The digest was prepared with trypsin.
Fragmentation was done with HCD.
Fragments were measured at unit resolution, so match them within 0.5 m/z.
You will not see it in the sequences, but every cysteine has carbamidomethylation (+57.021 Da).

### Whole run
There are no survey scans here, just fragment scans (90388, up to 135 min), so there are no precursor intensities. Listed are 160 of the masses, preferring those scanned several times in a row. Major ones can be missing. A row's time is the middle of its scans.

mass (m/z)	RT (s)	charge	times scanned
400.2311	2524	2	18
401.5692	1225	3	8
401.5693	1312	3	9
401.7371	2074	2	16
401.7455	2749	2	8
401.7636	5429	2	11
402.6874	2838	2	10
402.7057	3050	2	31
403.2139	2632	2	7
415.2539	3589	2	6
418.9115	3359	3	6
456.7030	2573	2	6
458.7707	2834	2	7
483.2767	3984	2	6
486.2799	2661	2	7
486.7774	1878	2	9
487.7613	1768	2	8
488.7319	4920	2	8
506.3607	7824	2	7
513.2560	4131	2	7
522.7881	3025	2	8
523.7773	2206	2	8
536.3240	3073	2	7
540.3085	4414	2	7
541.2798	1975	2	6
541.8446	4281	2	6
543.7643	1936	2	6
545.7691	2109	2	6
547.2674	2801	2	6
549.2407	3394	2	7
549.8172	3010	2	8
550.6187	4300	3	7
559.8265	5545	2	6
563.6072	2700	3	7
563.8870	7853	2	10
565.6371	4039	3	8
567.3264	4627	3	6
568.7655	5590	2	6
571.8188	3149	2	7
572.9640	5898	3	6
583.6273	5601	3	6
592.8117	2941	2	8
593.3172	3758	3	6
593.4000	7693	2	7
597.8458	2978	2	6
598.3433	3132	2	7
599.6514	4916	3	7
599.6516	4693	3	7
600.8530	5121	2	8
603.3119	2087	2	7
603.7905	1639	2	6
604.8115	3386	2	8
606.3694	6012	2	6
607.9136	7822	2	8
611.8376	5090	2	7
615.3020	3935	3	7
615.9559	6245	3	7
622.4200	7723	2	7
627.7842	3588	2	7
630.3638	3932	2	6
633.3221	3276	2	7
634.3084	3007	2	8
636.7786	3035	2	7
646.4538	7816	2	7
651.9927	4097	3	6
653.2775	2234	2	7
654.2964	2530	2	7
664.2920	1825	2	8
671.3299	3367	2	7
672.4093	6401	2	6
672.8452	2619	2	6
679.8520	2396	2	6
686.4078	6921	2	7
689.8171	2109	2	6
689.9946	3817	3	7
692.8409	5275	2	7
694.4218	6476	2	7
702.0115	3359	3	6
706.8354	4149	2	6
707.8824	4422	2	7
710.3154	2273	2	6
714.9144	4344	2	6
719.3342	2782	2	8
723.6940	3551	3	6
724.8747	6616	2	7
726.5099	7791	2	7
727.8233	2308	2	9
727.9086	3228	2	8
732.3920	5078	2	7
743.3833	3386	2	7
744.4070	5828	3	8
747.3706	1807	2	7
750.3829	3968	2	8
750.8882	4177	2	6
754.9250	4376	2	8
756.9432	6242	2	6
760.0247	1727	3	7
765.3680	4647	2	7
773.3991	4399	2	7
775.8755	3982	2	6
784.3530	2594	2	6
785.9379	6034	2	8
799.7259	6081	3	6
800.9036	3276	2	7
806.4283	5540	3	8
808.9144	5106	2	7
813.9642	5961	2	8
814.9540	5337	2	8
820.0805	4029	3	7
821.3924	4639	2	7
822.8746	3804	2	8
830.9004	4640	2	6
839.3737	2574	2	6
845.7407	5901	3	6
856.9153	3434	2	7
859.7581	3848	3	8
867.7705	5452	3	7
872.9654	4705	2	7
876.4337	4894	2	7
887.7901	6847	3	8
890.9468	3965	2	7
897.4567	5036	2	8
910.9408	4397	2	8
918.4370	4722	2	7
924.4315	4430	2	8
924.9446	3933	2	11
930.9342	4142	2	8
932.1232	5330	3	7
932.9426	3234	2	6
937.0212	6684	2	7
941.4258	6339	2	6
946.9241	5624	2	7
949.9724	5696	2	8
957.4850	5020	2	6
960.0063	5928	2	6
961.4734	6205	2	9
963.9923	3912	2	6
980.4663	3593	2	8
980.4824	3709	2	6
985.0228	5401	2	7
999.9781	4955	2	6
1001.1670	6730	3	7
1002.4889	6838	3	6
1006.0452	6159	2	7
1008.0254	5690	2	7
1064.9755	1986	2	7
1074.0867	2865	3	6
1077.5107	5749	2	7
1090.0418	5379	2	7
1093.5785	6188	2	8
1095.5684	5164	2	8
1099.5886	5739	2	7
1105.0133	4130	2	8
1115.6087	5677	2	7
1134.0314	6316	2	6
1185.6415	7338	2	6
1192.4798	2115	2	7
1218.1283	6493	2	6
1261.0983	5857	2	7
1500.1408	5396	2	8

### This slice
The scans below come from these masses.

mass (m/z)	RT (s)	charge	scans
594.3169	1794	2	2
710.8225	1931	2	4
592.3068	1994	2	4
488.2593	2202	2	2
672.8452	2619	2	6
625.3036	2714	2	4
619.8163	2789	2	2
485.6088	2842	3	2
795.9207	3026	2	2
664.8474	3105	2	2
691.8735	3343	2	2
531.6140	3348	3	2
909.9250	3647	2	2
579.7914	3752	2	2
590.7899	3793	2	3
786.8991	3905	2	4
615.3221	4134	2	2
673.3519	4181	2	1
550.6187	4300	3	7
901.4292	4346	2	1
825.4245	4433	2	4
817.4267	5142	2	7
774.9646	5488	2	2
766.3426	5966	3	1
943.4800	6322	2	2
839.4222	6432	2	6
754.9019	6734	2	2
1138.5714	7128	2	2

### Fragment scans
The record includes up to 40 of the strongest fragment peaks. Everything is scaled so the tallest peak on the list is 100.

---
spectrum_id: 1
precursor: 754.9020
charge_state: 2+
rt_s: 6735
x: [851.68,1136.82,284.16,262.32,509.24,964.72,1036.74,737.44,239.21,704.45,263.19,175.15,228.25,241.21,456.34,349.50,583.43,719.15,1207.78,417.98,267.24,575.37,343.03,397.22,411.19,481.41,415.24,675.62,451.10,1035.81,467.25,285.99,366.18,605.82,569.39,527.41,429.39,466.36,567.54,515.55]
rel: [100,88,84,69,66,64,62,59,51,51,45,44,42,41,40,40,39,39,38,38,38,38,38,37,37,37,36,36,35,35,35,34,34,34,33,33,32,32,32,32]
Fragment assignments: 175.15 [y(1)+] | 575.37 [y(5)+] | 704.45 [y(6)+] | 851.68 [y(7)+] | 964.72 [y(8)+] | 1035.81 [y(9)+] | 1136.82 [y(10)+] | 1207.78 [y(11)+] | 228.25 [y(2)-H2O+] | 456.34 [b(5)-H2O+] | 527.41 [b(6)-H2O+]
Candidates, best first: {"STLATALFEELSAR": 0.99}

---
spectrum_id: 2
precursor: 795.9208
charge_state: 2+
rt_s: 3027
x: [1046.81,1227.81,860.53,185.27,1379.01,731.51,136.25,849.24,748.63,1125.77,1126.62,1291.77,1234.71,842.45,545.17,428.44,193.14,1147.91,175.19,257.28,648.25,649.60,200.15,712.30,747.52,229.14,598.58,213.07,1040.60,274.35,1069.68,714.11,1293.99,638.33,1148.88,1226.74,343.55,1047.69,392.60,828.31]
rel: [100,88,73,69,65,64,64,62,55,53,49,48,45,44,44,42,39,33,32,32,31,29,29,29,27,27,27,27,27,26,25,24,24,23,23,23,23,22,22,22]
Fragment assignments: 175.19 [y(1)+] | 274.35 [y(2)+] | 1046.81 [y(10)+] | 1234.71 [y(12)+] | 1291.77 [y(13)+] | 257.28 [y(2)-NH3+] | 185.27 [a(2)+] | 731.51 [y(7)+ or b(8)+] | 860.53 [y(8)+ or b(9)+] | 1047.69 [y(10)+ isotope]
Candidates, best first: {"IVSGSTGEEGTVSIVR": 0.99}

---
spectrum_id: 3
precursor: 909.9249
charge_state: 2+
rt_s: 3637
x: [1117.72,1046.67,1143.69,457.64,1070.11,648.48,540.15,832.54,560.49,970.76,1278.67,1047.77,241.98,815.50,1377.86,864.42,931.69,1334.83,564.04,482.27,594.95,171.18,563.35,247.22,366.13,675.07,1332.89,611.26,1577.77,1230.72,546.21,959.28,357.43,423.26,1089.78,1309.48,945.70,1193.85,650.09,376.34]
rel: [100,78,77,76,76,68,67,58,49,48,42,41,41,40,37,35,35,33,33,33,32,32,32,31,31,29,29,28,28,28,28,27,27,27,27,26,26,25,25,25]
Fragment assignments: 546.21 [y(4)+] | 832.54 [y(7)+] | 931.69 [y(8)+] | 1046.67 [y(9)+] | 1117.72 [y(10)+] | 1332.89 [y(12)+] | 171.18 [b(2)+] | 1047.77 [y(9)+ isotope]
Candidates, best first: {"LGAEDNTADVTNAGQWR as its M+1 isotope": 0.99}

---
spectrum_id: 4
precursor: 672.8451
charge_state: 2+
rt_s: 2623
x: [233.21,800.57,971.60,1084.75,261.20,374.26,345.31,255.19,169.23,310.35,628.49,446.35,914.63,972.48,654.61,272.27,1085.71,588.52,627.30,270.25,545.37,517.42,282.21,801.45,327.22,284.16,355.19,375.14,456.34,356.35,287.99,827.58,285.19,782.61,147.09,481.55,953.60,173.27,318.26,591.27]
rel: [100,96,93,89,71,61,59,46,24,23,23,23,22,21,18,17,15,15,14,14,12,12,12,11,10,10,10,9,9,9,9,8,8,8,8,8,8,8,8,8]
Fragment assignments: 147.09 [y(1)+] | 345.31 [y(3)+] | 446.35 [y(4)+] | 517.42 [y(5)+] | 588.52 [y(6)+] | 800.57 [y(8)+] | 914.63 [y(9)+] | 971.60 [y(10)+] | 1084.75 [y(11)+] | 261.20 [b(2)+] | 374.26 [b(3)+] | 545.37 [b(5)+] | 327.22 [y(3)-H2O+] | 782.61 [y(8)-H2O+] | 953.60 [y(10)-H2O+] | 233.21 [a(2)+] | 375.14 [b(3)+ isotope] | 801.45 [y(8)+ isotope] | 972.48 [y(10)+ isotope] | 1085.71 [y(11)+ isotope]
Candidates, best first: {"M[+15.9949]LLGNPDAATPTK": 0.99}

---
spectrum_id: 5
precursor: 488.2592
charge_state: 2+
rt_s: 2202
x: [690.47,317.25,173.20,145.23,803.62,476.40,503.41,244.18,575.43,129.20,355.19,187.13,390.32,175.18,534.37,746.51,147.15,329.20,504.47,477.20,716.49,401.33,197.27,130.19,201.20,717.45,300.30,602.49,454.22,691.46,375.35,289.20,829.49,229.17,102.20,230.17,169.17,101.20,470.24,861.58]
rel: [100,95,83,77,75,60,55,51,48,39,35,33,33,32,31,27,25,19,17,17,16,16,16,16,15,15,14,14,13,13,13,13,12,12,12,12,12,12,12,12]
Fragment assignments: 175.18 [y(1)+] | 375.35 [y(3)+] | 476.40 [y(4)+] | 575.43 [y(5)+] | 690.47 [y(6)+] | 803.62 [y(7)+] | 173.20 [b(2)+] | 401.33 [b(4)+] | 145.23 [a(2)+] | 477.20 [y(4)+ isotope] | 691.46 [y(6)+ isotope]
Candidates, best first: {"TALDVTAER": 0.99}

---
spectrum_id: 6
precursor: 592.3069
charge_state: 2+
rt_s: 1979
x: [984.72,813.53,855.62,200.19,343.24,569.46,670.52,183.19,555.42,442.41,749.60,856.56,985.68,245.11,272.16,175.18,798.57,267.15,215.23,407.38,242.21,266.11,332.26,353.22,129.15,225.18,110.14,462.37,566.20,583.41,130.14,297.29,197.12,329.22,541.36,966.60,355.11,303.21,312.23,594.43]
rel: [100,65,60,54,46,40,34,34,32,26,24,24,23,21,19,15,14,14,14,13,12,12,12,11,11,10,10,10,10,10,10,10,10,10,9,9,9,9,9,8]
Fragment assignments: 175.18 [y(1)+] | 272.16 [y(2)+] | 343.24 [y(3)+] | 442.41 [y(4)+] | 555.42 [y(5)+] | 670.52 [y(6)+] | 798.57 [y(7)+] | 855.62 [y(8)+] | 984.72 [y(9)+] | 200.19 [b(2)+] | 329.22 [b(3)+] | 966.60 [y(9)-H2O+] | 183.19 [b(2)-NH3+] | 312.23 [b(3)-NH3+] | 583.41 [prec-H2O++] | 856.56 [y(8)+ isotope] | 985.68 [y(9)+ isotope]
Candidates, best first: {"AQEGQDIVAPR": 0.99}

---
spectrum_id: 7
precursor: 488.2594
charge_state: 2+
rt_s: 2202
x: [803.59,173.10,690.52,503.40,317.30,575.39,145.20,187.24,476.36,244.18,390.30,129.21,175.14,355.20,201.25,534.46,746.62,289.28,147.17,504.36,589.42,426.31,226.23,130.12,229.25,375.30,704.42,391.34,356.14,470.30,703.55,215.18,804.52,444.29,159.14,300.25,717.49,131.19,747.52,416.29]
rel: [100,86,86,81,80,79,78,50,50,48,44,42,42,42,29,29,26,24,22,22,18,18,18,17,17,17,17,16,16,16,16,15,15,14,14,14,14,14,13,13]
Same precursor as scan 5 and at about the same time. The peaks in common include that scan's b(2)+, y(1)+, y(3)+, y(4)+, y(5)+, y(6)+ and y(7)+.
Fragment assignments: 175.14 [y(1)+] | 375.30 [y(3)+] | 476.36 [y(4)+] | 575.39 [y(5)+] | 690.52 [y(6)+] | 803.59 [y(7)+] | 173.10 [b(2)+] | 145.20 [a(2)+] | 804.52 [y(7)+ isotope]
Candidates, best first: {"TALDVTAER": 0.99}

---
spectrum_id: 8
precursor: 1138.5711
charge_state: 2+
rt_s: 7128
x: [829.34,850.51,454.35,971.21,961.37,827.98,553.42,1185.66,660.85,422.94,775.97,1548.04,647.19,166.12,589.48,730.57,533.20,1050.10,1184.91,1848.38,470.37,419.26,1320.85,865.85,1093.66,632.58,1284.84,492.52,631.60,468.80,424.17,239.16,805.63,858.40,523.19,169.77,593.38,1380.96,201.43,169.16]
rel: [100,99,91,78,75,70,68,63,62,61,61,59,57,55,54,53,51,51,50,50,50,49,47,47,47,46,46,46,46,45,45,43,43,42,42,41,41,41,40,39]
Fragment assignments: 631.60 [y(5)+] | 858.40 [y(7)+] | 1284.84 [y(11)+] | 1848.38 [y(16)+] | 1093.66 [b(10)+] | 169.16 [b(2)-H2O+] | 730.57 [y(6)+ or b(7)+]
Candidates, best first: {"EGELPGFDFTPLDQVEILEK": 0.90}

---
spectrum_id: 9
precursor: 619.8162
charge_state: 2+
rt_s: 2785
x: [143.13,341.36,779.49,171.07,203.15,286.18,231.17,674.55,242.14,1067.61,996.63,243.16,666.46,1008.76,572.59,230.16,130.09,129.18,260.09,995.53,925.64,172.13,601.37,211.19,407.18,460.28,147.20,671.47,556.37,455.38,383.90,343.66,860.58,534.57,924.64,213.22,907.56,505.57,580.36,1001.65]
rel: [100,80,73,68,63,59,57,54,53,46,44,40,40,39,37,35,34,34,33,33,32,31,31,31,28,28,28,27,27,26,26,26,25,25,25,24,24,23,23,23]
Fragment assignments: 147.20 [y(1)+] | 260.09 [y(2)+] | 666.46 [y(5)+] | 779.49 [y(6)+] | 907.56 [y(7)+] | 1008.76 [y(8)+] | 231.17 [b(2)+] | 460.28 [b(4)+] | 129.18 [y(1)-H2O+] | 242.14 [y(2)-H2O+] | 213.22 [b(2)-H2O+] | 556.37 [b(5)-NH3+] | 203.15 [a(2)+]
Candidates, best first: {"TETQIYENIK": 0.99}

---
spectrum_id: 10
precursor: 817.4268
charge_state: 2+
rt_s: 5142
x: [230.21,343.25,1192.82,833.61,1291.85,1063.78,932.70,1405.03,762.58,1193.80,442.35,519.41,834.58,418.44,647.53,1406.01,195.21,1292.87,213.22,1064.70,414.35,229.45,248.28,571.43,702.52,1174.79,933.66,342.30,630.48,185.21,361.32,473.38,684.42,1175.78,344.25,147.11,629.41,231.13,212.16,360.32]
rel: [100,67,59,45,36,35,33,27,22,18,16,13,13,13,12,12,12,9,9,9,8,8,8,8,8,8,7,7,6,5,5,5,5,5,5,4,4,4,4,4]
Fragment assignments: 147.11 [y(1)+] | 248.28 [y(2)+] | 361.32 [y(3)+] | 418.44 [y(4)+] | 519.41 [y(5)+] | 647.53 [y(6)+] | 762.58 [y(7)+] | 833.61 [y(8)+] | 932.70 [y(9)+] | 1063.78 [y(10)+] | 1192.82 [y(11)+] | 1291.85 [y(12)+] | 1405.03 [y(13)+] | 230.21 [b(2)+] | 343.25 [b(3)+] | 442.35 [b(4)+] | 571.43 [b(5)+] | 702.52 [b(6)+] | 629.41 [y(6)-H2O+] | 630.48 [y(6)-NH3+] | 1174.79 [y(11)-H2O+] | 212.16 [b(2)-H2O+] | 213.22 [b(2)-NH3+] | 684.42 [b(6)-H2O+] | 414.35 [a(4)+] | 834.58 [y(8)+ isotope] | 933.66 [y(9)+ isotope] | 1064.70 [y(10)+ isotope] | 1193.80 [y(11)+ isotope] | 1292.87 [y(12)+ isotope] | 1406.01 [y(13)+ isotope]
Candidates, best first: {"TQLVEMVADQTGLTK": 0.99}

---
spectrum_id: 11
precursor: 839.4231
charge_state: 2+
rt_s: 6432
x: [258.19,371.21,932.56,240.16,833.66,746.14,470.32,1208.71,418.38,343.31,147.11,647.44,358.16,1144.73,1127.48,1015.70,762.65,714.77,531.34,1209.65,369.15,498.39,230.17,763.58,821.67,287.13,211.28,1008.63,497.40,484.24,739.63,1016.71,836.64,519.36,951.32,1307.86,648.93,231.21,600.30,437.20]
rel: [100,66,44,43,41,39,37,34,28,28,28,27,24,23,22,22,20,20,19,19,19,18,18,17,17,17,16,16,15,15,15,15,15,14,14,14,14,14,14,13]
Relative to scan 10, this peptide measures about 43.99 Da heavier. The peaks in common include scan 10's y(1)+, y(4)+, y(5)+, y(6)+, y(7)+, y(8)+ and y(9)+.
Fragment assignments: 147.11 [y(1)+] | 418.38 [y(4)+] | 519.36 [y(5)+] | 647.44 [y(6)+] | 762.65 [y(7)+] | 833.66 [y(8)+] | 932.56 [y(9)+] | 1208.71 [y(11)+] | 1307.86 [y(12)+] | 258.19 [b(2)+] | 371.21 [b(3)+] | 470.32 [b(4)+] | 531.34 [y(10)-H2O++] | 240.16 [b(2)-H2O+] | 230.17 [a(2)+ or y(2)-H2O+] | 343.31 [a(3)+ or y(3)-H2O+] | 1209.65 [y(11)+ isotope]
Candidates, best first: {"[+27.9949]-TQLVEM[+15.9949]VADQTGLTK": 0.90}

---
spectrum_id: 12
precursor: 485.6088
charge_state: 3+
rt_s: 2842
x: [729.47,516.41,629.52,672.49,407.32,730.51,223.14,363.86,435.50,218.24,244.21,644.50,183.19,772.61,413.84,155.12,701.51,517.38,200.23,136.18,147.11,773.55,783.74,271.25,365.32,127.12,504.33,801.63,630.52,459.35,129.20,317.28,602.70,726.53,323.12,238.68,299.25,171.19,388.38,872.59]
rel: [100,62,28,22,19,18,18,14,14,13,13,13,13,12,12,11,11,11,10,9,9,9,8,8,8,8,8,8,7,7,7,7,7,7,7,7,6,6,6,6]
Fragment assignments: 147.11 [y(1)+] | 218.24 [y(2)+] | 317.28 [y(3)+] | 388.38 [y(4)+] | 459.35 [y(5)+] | 516.41 [y(6)+] | 629.52 [y(7)+] | 726.53 [y(8)+] | 363.86 [y(8)++] | 407.32 [b(3)+] | 504.33 [b(4)+] | 672.49 [b(6)+] | 729.47 [b(7)+] | 365.32 [b(7)++] | 413.84 [b(8)++] | 129.20 [y(1)-H2O+] | 200.23 [y(2)-H2O+] | 299.25 [y(3)-H2O+] | 223.14 [a(2)+] | 136.18 [imm. Y] | 517.38 [y(6)+ isotope] | 630.52 [y(7)+ isotope] | 730.51 [b(7)+ isotope]
Candidates, best first: {"SYRPPAGPLGAAVAK": 0.99}

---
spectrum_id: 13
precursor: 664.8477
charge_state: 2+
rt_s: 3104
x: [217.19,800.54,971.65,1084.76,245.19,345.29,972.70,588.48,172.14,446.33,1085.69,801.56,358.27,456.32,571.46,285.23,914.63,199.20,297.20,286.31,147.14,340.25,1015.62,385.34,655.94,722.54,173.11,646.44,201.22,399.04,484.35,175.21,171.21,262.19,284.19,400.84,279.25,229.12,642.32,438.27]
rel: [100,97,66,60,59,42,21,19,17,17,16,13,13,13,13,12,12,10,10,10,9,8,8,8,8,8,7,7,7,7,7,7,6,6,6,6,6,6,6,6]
Compared with scan 4, the neutral mass is about 15.99 Da lighter. Shared peaks include that scan's y(1)+, y(3)+, y(4)+, y(6)+, y(8)+, y(9)+, y(10)+ and y(11)+. Shifted by that mass: that scan's b(2)+ to 245.19, b(3)+ to 358.27.
Fragment assignments: 147.14 [y(1)+] | 345.29 [y(3)+] | 446.33 [y(4)+] | 588.48 [y(6)+] | 800.54 [y(8)+] | 400.84 [y(8)++] | 914.63 [y(9)+] | 971.65 [y(10)+] | 1084.76 [y(11)+] | 245.19 [b(2)+] | 358.27 [b(3)+] | 571.46 [y(6)-NH3+] | 340.25 [b(3)-H2O+] | 217.19 [a(2)+] | 655.94 [prec-H2O++] | 801.56 [y(8)+ isotope] | 972.70 [y(10)+ isotope] | 1085.69 [y(11)+ isotope]
Candidates, best first: {"MLLGNPDAATPTK": 0.99}

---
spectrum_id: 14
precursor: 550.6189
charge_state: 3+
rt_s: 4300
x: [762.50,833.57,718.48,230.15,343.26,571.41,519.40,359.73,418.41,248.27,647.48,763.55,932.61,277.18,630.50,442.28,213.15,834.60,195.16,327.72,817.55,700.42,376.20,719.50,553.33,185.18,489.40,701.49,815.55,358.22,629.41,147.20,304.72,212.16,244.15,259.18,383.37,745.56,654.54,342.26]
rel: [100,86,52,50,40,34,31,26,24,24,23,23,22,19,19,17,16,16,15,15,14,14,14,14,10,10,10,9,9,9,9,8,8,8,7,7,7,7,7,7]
Relative to scan 10, this peptide measures about 16.00 Da heavier. Recurring here: scan 10's y(1)+, y(2)+, y(4)+, y(5)+, y(6)+, y(7)+, y(8)+ and y(9)+. Shifted by that mass: that scan's b(6)+ to 718.48.
Fragment assignments: 147.20 [y(1)+] | 248.27 [y(2)+] | 418.41 [y(4)+] | 519.40 [y(5)+] | 647.48 [y(6)+] | 762.50 [y(7)+] | 833.57 [y(8)+] | 932.61 [y(9)+] | 654.54 [y(12)++] | 230.15 [b(2)+] | 343.26 [b(3)+] | 442.28 [b(4)+] | 571.41 [b(5)+] | 718.48 [b(6)+] | 359.73 [b(6)++] | 817.55 [b(7)+] | 629.41 [y(6)-H2O+] | 630.50 [y(6)-NH3+] | 745.56 [y(7)-NH3+] | 815.55 [y(8)-H2O+] | 212.16 [b(2)-H2O+] | 213.15 [b(2)-NH3+] | 553.33 [b(5)-H2O+] | 700.42 [b(6)-H2O+] | 719.50 [b(6)+ isotope] | 763.55 [y(7)+ isotope] | 834.60 [y(8)+ isotope]
Candidates, best first: {"TQLVEM[+15.9949]VADQTGLTK": 0.99}

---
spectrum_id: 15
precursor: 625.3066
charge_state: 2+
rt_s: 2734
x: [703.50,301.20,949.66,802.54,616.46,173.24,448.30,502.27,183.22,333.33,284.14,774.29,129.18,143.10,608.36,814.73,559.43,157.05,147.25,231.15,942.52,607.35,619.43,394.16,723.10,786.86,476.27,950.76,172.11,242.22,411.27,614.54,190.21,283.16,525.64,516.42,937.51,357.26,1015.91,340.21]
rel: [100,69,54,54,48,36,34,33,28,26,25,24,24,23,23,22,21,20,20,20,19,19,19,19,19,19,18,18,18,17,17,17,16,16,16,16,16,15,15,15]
Fragment assignments: 147.25 [y(1)+] | 333.33 [y(3)+] | 559.43 [y(5)+] | 703.50 [y(7)+] | 802.54 [y(8)+] | 949.66 [y(9)+] | 173.24 [b(2)+] | 301.20 [b(3)+] | 448.30 [b(4)+] | 129.18 [y(1)-H2O+] | 283.16 [b(3)-H2O+] | 284.14 [b(3)-NH3+] | 950.76 [y(9)+ isotope]
Candidates, best first: {"DGQFVSGPESVK": 0.99}

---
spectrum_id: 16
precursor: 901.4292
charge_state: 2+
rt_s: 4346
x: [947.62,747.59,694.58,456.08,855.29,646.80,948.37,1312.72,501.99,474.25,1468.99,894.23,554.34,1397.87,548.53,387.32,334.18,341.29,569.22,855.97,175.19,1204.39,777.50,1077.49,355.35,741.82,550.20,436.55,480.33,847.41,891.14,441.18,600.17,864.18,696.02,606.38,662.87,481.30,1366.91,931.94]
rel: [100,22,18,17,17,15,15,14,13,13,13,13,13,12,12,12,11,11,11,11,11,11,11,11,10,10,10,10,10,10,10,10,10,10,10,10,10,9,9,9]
Fragment assignments: 175.19 [y(1)+] | 694.58 [y(6)+] | 947.62 [y(9)+] | 1397.87 [y(13)+] | 1468.99 [y(14)+] | 334.18 [b(3)+] | 855.29 [b(8)+] | 864.18 [y(16)-H2O++] | 387.32 [b(4)-H2O+] | 474.25 [b(5)-H2O+ or y(9)++]
Candidates, best first: {"GYLASSFEPGVGNNAYR": 0.90}

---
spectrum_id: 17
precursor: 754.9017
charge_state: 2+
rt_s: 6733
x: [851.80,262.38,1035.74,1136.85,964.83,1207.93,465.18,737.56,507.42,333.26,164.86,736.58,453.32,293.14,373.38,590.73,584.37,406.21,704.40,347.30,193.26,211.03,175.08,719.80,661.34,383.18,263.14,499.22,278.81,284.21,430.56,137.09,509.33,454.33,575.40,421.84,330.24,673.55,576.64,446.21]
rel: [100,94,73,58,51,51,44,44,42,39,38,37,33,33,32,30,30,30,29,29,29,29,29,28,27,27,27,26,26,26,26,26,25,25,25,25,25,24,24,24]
Same precursor as scan 1 and at about the same time. Shared peaks include scan 1's y(1)+, y(5)+, y(6)+, y(7)+, y(8)+, y(9)+, y(10)+ and y(11)+.
Fragment assignments: 175.08 [y(1)+] | 333.26 [y(3)+] | 575.40 [y(5)+] | 704.40 [y(6)+] | 851.80 [y(7)+] | 964.83 [y(8)+] | 1035.74 [y(9)+] | 1136.85 [y(10)+] | 1207.93 [y(11)+] | 661.34 [y(12)++] | 373.38 [b(4)+] | 284.21 [b(3)-H2O+] | 446.21 [y(4)+ or a(5)+]
Candidates, best first: {"STLATALFEELSAR": 0.99}

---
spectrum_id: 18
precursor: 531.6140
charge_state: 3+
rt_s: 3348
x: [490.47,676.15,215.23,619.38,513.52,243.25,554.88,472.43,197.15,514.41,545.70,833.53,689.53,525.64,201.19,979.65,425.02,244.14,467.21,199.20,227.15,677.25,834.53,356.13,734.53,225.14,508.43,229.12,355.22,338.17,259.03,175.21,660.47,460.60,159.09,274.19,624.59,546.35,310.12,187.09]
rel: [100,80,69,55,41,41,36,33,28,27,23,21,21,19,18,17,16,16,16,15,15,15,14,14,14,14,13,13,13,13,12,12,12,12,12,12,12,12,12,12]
Fragment assignments: 175.21 [y(1)+] | 624.59 [y(5)+] | 979.65 [y(8)+] | 490.47 [y(8)++] | 554.88 [y(9)++] | 619.38 [y(10)++] | 676.15 [y(11)++] | 243.25 [b(2)+] | 508.43 [y(4)-NH3+] | 225.14 [b(2)-H2O+] | 215.23 [a(2)+] | 356.13 [b(3)+ or b(6)++]
Candidates, best first: {"ELLEEPEEVPRPR": 0.99}

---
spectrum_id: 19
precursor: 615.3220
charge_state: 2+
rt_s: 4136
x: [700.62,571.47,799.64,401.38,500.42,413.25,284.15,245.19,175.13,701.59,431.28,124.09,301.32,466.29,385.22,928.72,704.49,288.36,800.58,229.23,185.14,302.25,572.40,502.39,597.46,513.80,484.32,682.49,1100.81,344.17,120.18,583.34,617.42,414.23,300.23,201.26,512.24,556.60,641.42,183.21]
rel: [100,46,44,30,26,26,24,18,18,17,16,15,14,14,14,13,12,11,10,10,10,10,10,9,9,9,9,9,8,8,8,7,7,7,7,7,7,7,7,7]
Fragment assignments: 175.13 [y(1)+] | 288.36 [y(2)+] | 401.38 [y(3)+] | 500.42 [y(4)+] | 571.47 [y(5)+] | 700.62 [y(6)+] | 799.64 [y(7)+] | 928.72 [y(8)+] | 1100.81 [y(10)+] | 302.25 [b(3)+] | 431.28 [b(4)+] | 682.49 [y(6)-H2O+] | 284.15 [b(3)-H2O+] | 413.25 [b(4)-H2O+] | 512.24 [b(5)-H2O+] | 641.42 [b(6)-H2O+] | 502.39 [a(5)+] | 572.40 [y(5)+ isotope] | 701.59 [y(6)+ isotope] | 800.58 [y(7)+ isotope]
Candidates, best first: {"EGDEVEAVILR": 0.99}

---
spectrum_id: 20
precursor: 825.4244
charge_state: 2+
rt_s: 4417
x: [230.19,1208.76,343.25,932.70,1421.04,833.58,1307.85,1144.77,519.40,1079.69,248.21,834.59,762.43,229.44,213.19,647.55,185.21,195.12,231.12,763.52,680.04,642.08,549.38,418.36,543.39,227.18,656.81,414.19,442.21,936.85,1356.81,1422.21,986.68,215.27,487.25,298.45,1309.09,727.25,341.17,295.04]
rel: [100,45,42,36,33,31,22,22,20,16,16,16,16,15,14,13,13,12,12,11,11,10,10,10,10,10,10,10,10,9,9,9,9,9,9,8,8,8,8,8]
The same neutral mass as scan 14, at another charge, but 2 min later. The peaks in common include that scan's b(4)+, y(2)+, y(4)+, y(5)+, y(6)+, y(7)+, y(8)+ and y(9)+.
Fragment assignments: 248.21 [y(2)+] | 418.36 [y(4)+] | 519.40 [y(5)+] | 647.55 [y(6)+] | 762.43 [y(7)+] | 833.58 [y(8)+] | 932.70 [y(9)+] | 1079.69 [y(10)+] | 1208.76 [y(11)+] | 1307.85 [y(12)+] | 1421.04 [y(13)+] | 230.19 [b(2)+] | 343.25 [b(3)+] | 442.21 [b(4)+] | 213.19 [b(2)-NH3+] | 986.68 [b(9)-NH3+] | 543.39 [a(5)+] | 834.59 [y(8)+ isotope] | 1422.21 [y(13)+ isotope]
Candidates, best first: {"TQLVEM[+15.9949]VADQTGLTK": 0.99}

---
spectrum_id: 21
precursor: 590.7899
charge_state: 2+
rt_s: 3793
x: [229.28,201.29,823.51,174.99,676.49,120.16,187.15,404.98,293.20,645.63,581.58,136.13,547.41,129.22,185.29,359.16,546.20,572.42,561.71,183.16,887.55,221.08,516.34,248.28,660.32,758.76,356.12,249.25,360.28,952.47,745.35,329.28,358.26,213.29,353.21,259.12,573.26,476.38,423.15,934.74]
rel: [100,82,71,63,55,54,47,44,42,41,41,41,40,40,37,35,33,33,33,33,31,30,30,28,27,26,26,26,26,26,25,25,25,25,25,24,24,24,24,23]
Fragment assignments: 248.28 [y(2)+] | 476.38 [y(4)+] | 547.41 [y(5)+] | 676.49 [y(6)+] | 823.51 [y(7)+] | 952.47 [y(8)+] | 229.28 [b(2)+] | 358.26 [b(3)+] | 129.22 [y(1)-H2O+] | 201.29 [a(2)+] | 581.58 [prec-H2O++] | 120.16 [imm. F]
Candidates, best first: {"LDEFEADLTK": 0.99}

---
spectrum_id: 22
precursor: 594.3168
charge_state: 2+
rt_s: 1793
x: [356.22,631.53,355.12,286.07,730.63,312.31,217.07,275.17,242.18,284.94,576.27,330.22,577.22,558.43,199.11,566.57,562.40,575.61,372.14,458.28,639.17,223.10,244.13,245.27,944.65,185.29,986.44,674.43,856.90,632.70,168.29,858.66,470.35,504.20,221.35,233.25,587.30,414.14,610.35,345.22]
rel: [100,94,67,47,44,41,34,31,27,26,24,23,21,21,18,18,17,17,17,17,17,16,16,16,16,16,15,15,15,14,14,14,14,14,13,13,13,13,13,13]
Fragment assignments: 275.17 [y(2)+] | 631.53 [y(6)+] | 730.63 [y(7)+] | 858.66 [y(8)+] | 217.07 [b(2)+] | 330.22 [b(3)+] | 458.28 [b(4)+] | 199.11 [b(2)-H2O+] | 312.31 [b(3)-H2O+] | 632.70 [y(6)+ isotope]
Candidates, best first: {"DTLQVPGSDKK": 0.98}

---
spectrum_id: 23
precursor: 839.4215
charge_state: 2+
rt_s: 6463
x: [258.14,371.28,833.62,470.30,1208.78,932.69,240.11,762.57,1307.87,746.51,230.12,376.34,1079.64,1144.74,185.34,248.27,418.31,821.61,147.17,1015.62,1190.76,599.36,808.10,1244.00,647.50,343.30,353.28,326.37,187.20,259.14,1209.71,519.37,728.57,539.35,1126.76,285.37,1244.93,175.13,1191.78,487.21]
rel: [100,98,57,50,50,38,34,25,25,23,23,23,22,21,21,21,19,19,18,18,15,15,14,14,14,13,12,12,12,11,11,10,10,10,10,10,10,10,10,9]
Same precursor as scan 11. The peaks in common include scan 11's y(4)+, y(5)+, y(6)+, y(7)+, y(8)+, y(9)+, y(11)+ and y(12)+.
Fragment assignments: 147.17 [y(1)+] | 248.27 [y(2)+] | 418.31 [y(4)+] | 519.37 [y(5)+] | 647.50 [y(6)+] | 762.57 [y(7)+] | 833.62 [y(8)+] | 932.69 [y(9)+] | 1079.64 [y(10)+] | 1208.78 [y(11)+] | 1307.87 [y(12)+] | 258.14 [b(2)+] | 371.28 [b(3)+] | 470.30 [b(4)+] | 599.36 [b(5)+] | 746.51 [b(6)+] | 1190.76 [y(11)-H2O+] | 240.11 [b(2)-H2O+] | 353.28 [b(3)-H2O+] | 728.57 [b(6)-H2O+] | 230.12 [a(2)+ or y(2)-H2O+] | 343.30 [a(3)+ or y(3)-H2O+] | 1191.78 [y(11)-H2O+ isotope] | 1209.71 [y(11)+ isotope]
Candidates, best first: {"[+27.9949]-TQLVEM[+15.9949]VADQTGLTK": 0.90}

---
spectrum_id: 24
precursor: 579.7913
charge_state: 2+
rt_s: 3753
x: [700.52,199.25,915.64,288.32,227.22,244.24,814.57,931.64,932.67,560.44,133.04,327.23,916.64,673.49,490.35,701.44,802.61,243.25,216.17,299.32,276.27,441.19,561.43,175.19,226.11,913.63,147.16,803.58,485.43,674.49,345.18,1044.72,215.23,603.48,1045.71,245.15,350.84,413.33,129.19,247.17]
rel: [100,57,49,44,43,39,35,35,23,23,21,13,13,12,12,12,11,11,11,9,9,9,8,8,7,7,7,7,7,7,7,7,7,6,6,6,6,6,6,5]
Fragment assignments: 175.19 [y(1)+] | 288.32 [y(2)+] | 490.35 [y(4)+] | 603.48 [y(5)+] | 700.52 [y(6)+] | 350.84 [y(6)++] | 814.57 [y(7)+] | 915.64 [y(8)+] | 244.24 [b(2)+] | 345.18 [b(3)+] | 226.11 [b(2)-H2O+] | 227.22 [b(2)-NH3+] | 327.23 [b(3)-H2O+] | 441.19 [b(4)-H2O+] | 216.17 [a(2)+] | 701.44 [y(6)+ isotope] | 916.64 [y(8)+ isotope]
Candidates, best first: {"DQTNPLSDLR": 0.99}

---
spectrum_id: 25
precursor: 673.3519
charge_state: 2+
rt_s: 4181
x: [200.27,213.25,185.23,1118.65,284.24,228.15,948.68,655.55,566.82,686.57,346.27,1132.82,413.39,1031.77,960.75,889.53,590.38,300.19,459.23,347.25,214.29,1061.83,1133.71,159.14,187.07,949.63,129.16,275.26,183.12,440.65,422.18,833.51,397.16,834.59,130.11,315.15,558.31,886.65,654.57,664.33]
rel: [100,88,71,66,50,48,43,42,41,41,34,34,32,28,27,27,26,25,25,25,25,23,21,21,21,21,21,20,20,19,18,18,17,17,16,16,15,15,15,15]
Fragment assignments: 347.25 [y(3)+] | 590.38 [y(6)+] | 889.53 [y(9)+] | 960.75 [y(10)+] | 1031.77 [y(11)+] | 1118.65 [y(12)+] | 228.15 [b(2)+] | 315.15 [b(3)+] | 129.16 [y(1)-H2O+] | 200.27 [a(2)+] | 664.33 [prec-H2O++]
Candidates, best first: {"NLSAADALGADLSK": 0.90}

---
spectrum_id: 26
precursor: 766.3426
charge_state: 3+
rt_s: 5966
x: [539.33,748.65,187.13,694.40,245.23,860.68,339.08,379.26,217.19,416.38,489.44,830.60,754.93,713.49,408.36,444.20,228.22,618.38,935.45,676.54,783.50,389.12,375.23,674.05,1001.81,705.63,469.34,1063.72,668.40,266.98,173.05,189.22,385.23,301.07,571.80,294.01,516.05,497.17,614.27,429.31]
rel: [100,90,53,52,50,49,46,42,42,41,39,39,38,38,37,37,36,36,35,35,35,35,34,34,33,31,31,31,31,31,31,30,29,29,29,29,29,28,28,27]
Fragment assignments: -
Candidates, best first: no confident match

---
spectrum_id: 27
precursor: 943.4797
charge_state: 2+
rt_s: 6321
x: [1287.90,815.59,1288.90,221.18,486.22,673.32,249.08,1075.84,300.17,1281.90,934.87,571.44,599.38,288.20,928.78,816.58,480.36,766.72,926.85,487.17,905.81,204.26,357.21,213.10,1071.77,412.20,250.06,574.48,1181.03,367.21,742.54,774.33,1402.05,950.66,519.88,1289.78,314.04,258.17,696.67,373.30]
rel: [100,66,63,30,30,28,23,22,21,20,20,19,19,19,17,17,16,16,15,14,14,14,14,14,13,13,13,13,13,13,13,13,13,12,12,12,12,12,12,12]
Fragment assignments: 288.20 [y(2)+] | 815.59 [y(7)+] | 928.78 [y(8)+] | 1075.84 [y(9)+] | 1287.90 [y(11)+] | 300.17 [b(3)+] | 357.21 [b(4)+] | 486.22 [b(5)+] | 599.38 [b(6)+] | 696.67 [b(7)+] | 1071.77 [b(10)+] | 571.44 [a(6)+ or y(5)-H2O+] | 934.87 [prec-H2O++] | 816.58 [y(7)+ isotope] | 1288.90 [y(11)+ isotope]
Candidates, best first: {"LDAGELPDFLPETAEIR": 0.99}

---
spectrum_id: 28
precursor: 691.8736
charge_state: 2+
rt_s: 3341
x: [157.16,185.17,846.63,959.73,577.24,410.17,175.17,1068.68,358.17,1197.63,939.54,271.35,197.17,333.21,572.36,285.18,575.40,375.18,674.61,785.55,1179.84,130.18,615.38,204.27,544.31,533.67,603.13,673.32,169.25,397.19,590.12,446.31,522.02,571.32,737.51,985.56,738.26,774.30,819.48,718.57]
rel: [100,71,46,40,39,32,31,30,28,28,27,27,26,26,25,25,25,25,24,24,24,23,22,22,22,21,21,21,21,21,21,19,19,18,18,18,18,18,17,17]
Fragment assignments: -
Candidates, best first: none found

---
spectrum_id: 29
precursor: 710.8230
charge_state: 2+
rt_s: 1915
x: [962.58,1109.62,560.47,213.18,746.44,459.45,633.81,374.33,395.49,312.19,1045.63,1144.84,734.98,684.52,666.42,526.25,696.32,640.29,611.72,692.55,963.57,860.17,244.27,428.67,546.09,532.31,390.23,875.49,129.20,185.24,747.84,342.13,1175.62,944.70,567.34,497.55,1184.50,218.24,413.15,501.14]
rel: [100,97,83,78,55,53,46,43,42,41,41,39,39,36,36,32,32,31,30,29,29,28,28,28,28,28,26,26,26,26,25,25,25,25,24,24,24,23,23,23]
Fragment assignments: 374.33 [y(4)+] | 560.47 [y(6)+] | 746.44 [y(8)+] | 875.49 [y(9)+] | 962.58 [y(10)+] | 1109.62 [y(11)+] | 213.18 [b(2)+] | 312.19 [b(3)+] | 459.45 [b(4)+] | 1175.62 [b(12)+] | 185.24 [a(2)+] | 963.57 [y(10)+ isotope]
Candidates, best first: {"PDVM[+15.9949]SESVGEGAAR": 0.99}

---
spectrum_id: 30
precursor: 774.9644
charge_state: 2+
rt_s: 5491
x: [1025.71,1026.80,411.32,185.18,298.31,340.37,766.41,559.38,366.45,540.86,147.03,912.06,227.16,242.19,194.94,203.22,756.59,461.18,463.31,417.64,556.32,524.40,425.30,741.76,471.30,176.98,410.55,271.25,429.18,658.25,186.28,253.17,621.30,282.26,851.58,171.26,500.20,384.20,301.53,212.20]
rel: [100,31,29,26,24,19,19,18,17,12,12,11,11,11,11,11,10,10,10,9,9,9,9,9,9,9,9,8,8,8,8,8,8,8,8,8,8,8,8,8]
Fragment assignments: 1025.71 [y(11)+] | 185.18 [b(2)+] | 298.31 [b(3)+] | 411.32 [b(4)+] | 524.40 [b(5)+] | 1026.80 [y(11)+ isotope]
Candidates, best first: {"ALLLLPGLGAQGAQAR": 0.90}

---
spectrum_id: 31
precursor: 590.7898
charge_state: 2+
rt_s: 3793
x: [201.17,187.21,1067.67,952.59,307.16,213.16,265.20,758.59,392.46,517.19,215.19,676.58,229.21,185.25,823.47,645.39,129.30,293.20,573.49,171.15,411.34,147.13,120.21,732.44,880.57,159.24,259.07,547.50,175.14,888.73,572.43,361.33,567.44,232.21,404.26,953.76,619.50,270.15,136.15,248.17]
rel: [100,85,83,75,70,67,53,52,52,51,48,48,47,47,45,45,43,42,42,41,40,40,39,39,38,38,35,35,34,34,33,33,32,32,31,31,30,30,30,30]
The same precursor as scan 21 and at about the same time. Recurring here: scan 21's b(2)+, y(2)+, y(5)+, y(6)+, y(7)+ and y(8)+.
Fragment assignments: 147.13 [y(1)+] | 248.17 [y(2)+] | 361.33 [y(3)+] | 547.50 [y(5)+] | 676.58 [y(6)+] | 823.47 [y(7)+] | 952.59 [y(8)+] | 1067.67 [y(9)+] | 229.21 [b(2)+] | 201.17 [a(2)+] | 120.21 [imm. F] | 953.76 [y(8)+ isotope]
Candidates, best first: {"LDEFEADLTK": 0.99}

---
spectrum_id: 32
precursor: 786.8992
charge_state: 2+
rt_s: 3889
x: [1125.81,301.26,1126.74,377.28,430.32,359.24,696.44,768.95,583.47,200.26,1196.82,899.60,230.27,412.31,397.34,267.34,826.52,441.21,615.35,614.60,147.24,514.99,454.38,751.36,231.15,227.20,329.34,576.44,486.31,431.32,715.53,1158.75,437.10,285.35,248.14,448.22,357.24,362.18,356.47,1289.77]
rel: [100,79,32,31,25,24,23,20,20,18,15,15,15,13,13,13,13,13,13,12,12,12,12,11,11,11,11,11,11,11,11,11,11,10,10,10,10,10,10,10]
Fragment assignments: 147.24 [y(1)+] | 301.26 [y(3)+] | 614.60 [y(6)+] | 899.60 [y(9)+] | 514.99 [y(10)++] | 1125.81 [y(11)+] | 1196.82 [y(12)+] | 377.28 [b(3)+] | 448.22 [b(4)+] | 412.31 [y(4)-H2O+] | 356.47 [y(7)-H2O++] | 359.24 [b(3)-H2O+] | 826.52 [b(8)-H2O+] | 430.32 [y(4)+ or b(4)-H2O+] | 1126.74 [y(11)+ isotope]
Candidates, best first: {"FTQAPELGDAIEPGK": 0.99}

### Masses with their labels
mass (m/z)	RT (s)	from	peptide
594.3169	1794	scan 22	DTLQVPGSDKK
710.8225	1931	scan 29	PDVM[+15.9949]SESVGEGAAR
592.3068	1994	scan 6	AQEGQDIVAPR
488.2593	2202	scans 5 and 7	TALDVTAER
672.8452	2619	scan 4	M[+15.9949]LLGNPDAATPTK
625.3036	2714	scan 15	DGQFVSGPESVK
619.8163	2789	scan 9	TETQIYENIK
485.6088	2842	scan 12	SYRPPAGPLGAAVAK
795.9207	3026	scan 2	IVSGSTGEEGTVSIVR
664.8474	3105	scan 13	MLLGNPDAATPTK
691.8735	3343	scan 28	unlabelled
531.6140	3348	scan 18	ELLEEPEEVPRPR
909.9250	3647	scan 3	LGAEDNTADVTNAGQWR as its M+1 isotope
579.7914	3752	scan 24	DQTNPLSDLR
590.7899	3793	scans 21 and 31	LDEFEADLTK
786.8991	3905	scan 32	FTQAPELGDAIEPGK
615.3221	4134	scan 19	EGDEVEAVILR
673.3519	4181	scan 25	NLSAADALGADLSK
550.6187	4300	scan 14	TQLVEM[+15.9949]VADQTGLTK
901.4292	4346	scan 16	GYLASSFEPGVGNNAYR
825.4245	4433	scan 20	TQLVEM[+15.9949]VADQTGLTK
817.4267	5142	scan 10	TQLVEMVADQTGLTK
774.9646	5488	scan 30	ALLLLPGLGAQGAQAR
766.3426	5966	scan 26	unlabelled
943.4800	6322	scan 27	LDAGELPDFLPETAEIR
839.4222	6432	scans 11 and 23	[+27.9949]-TQLVEM[+15.9949]VADQTGLTK
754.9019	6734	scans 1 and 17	STLATALFEELSAR
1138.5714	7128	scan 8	EGELPGFDFTPLDQVEILEK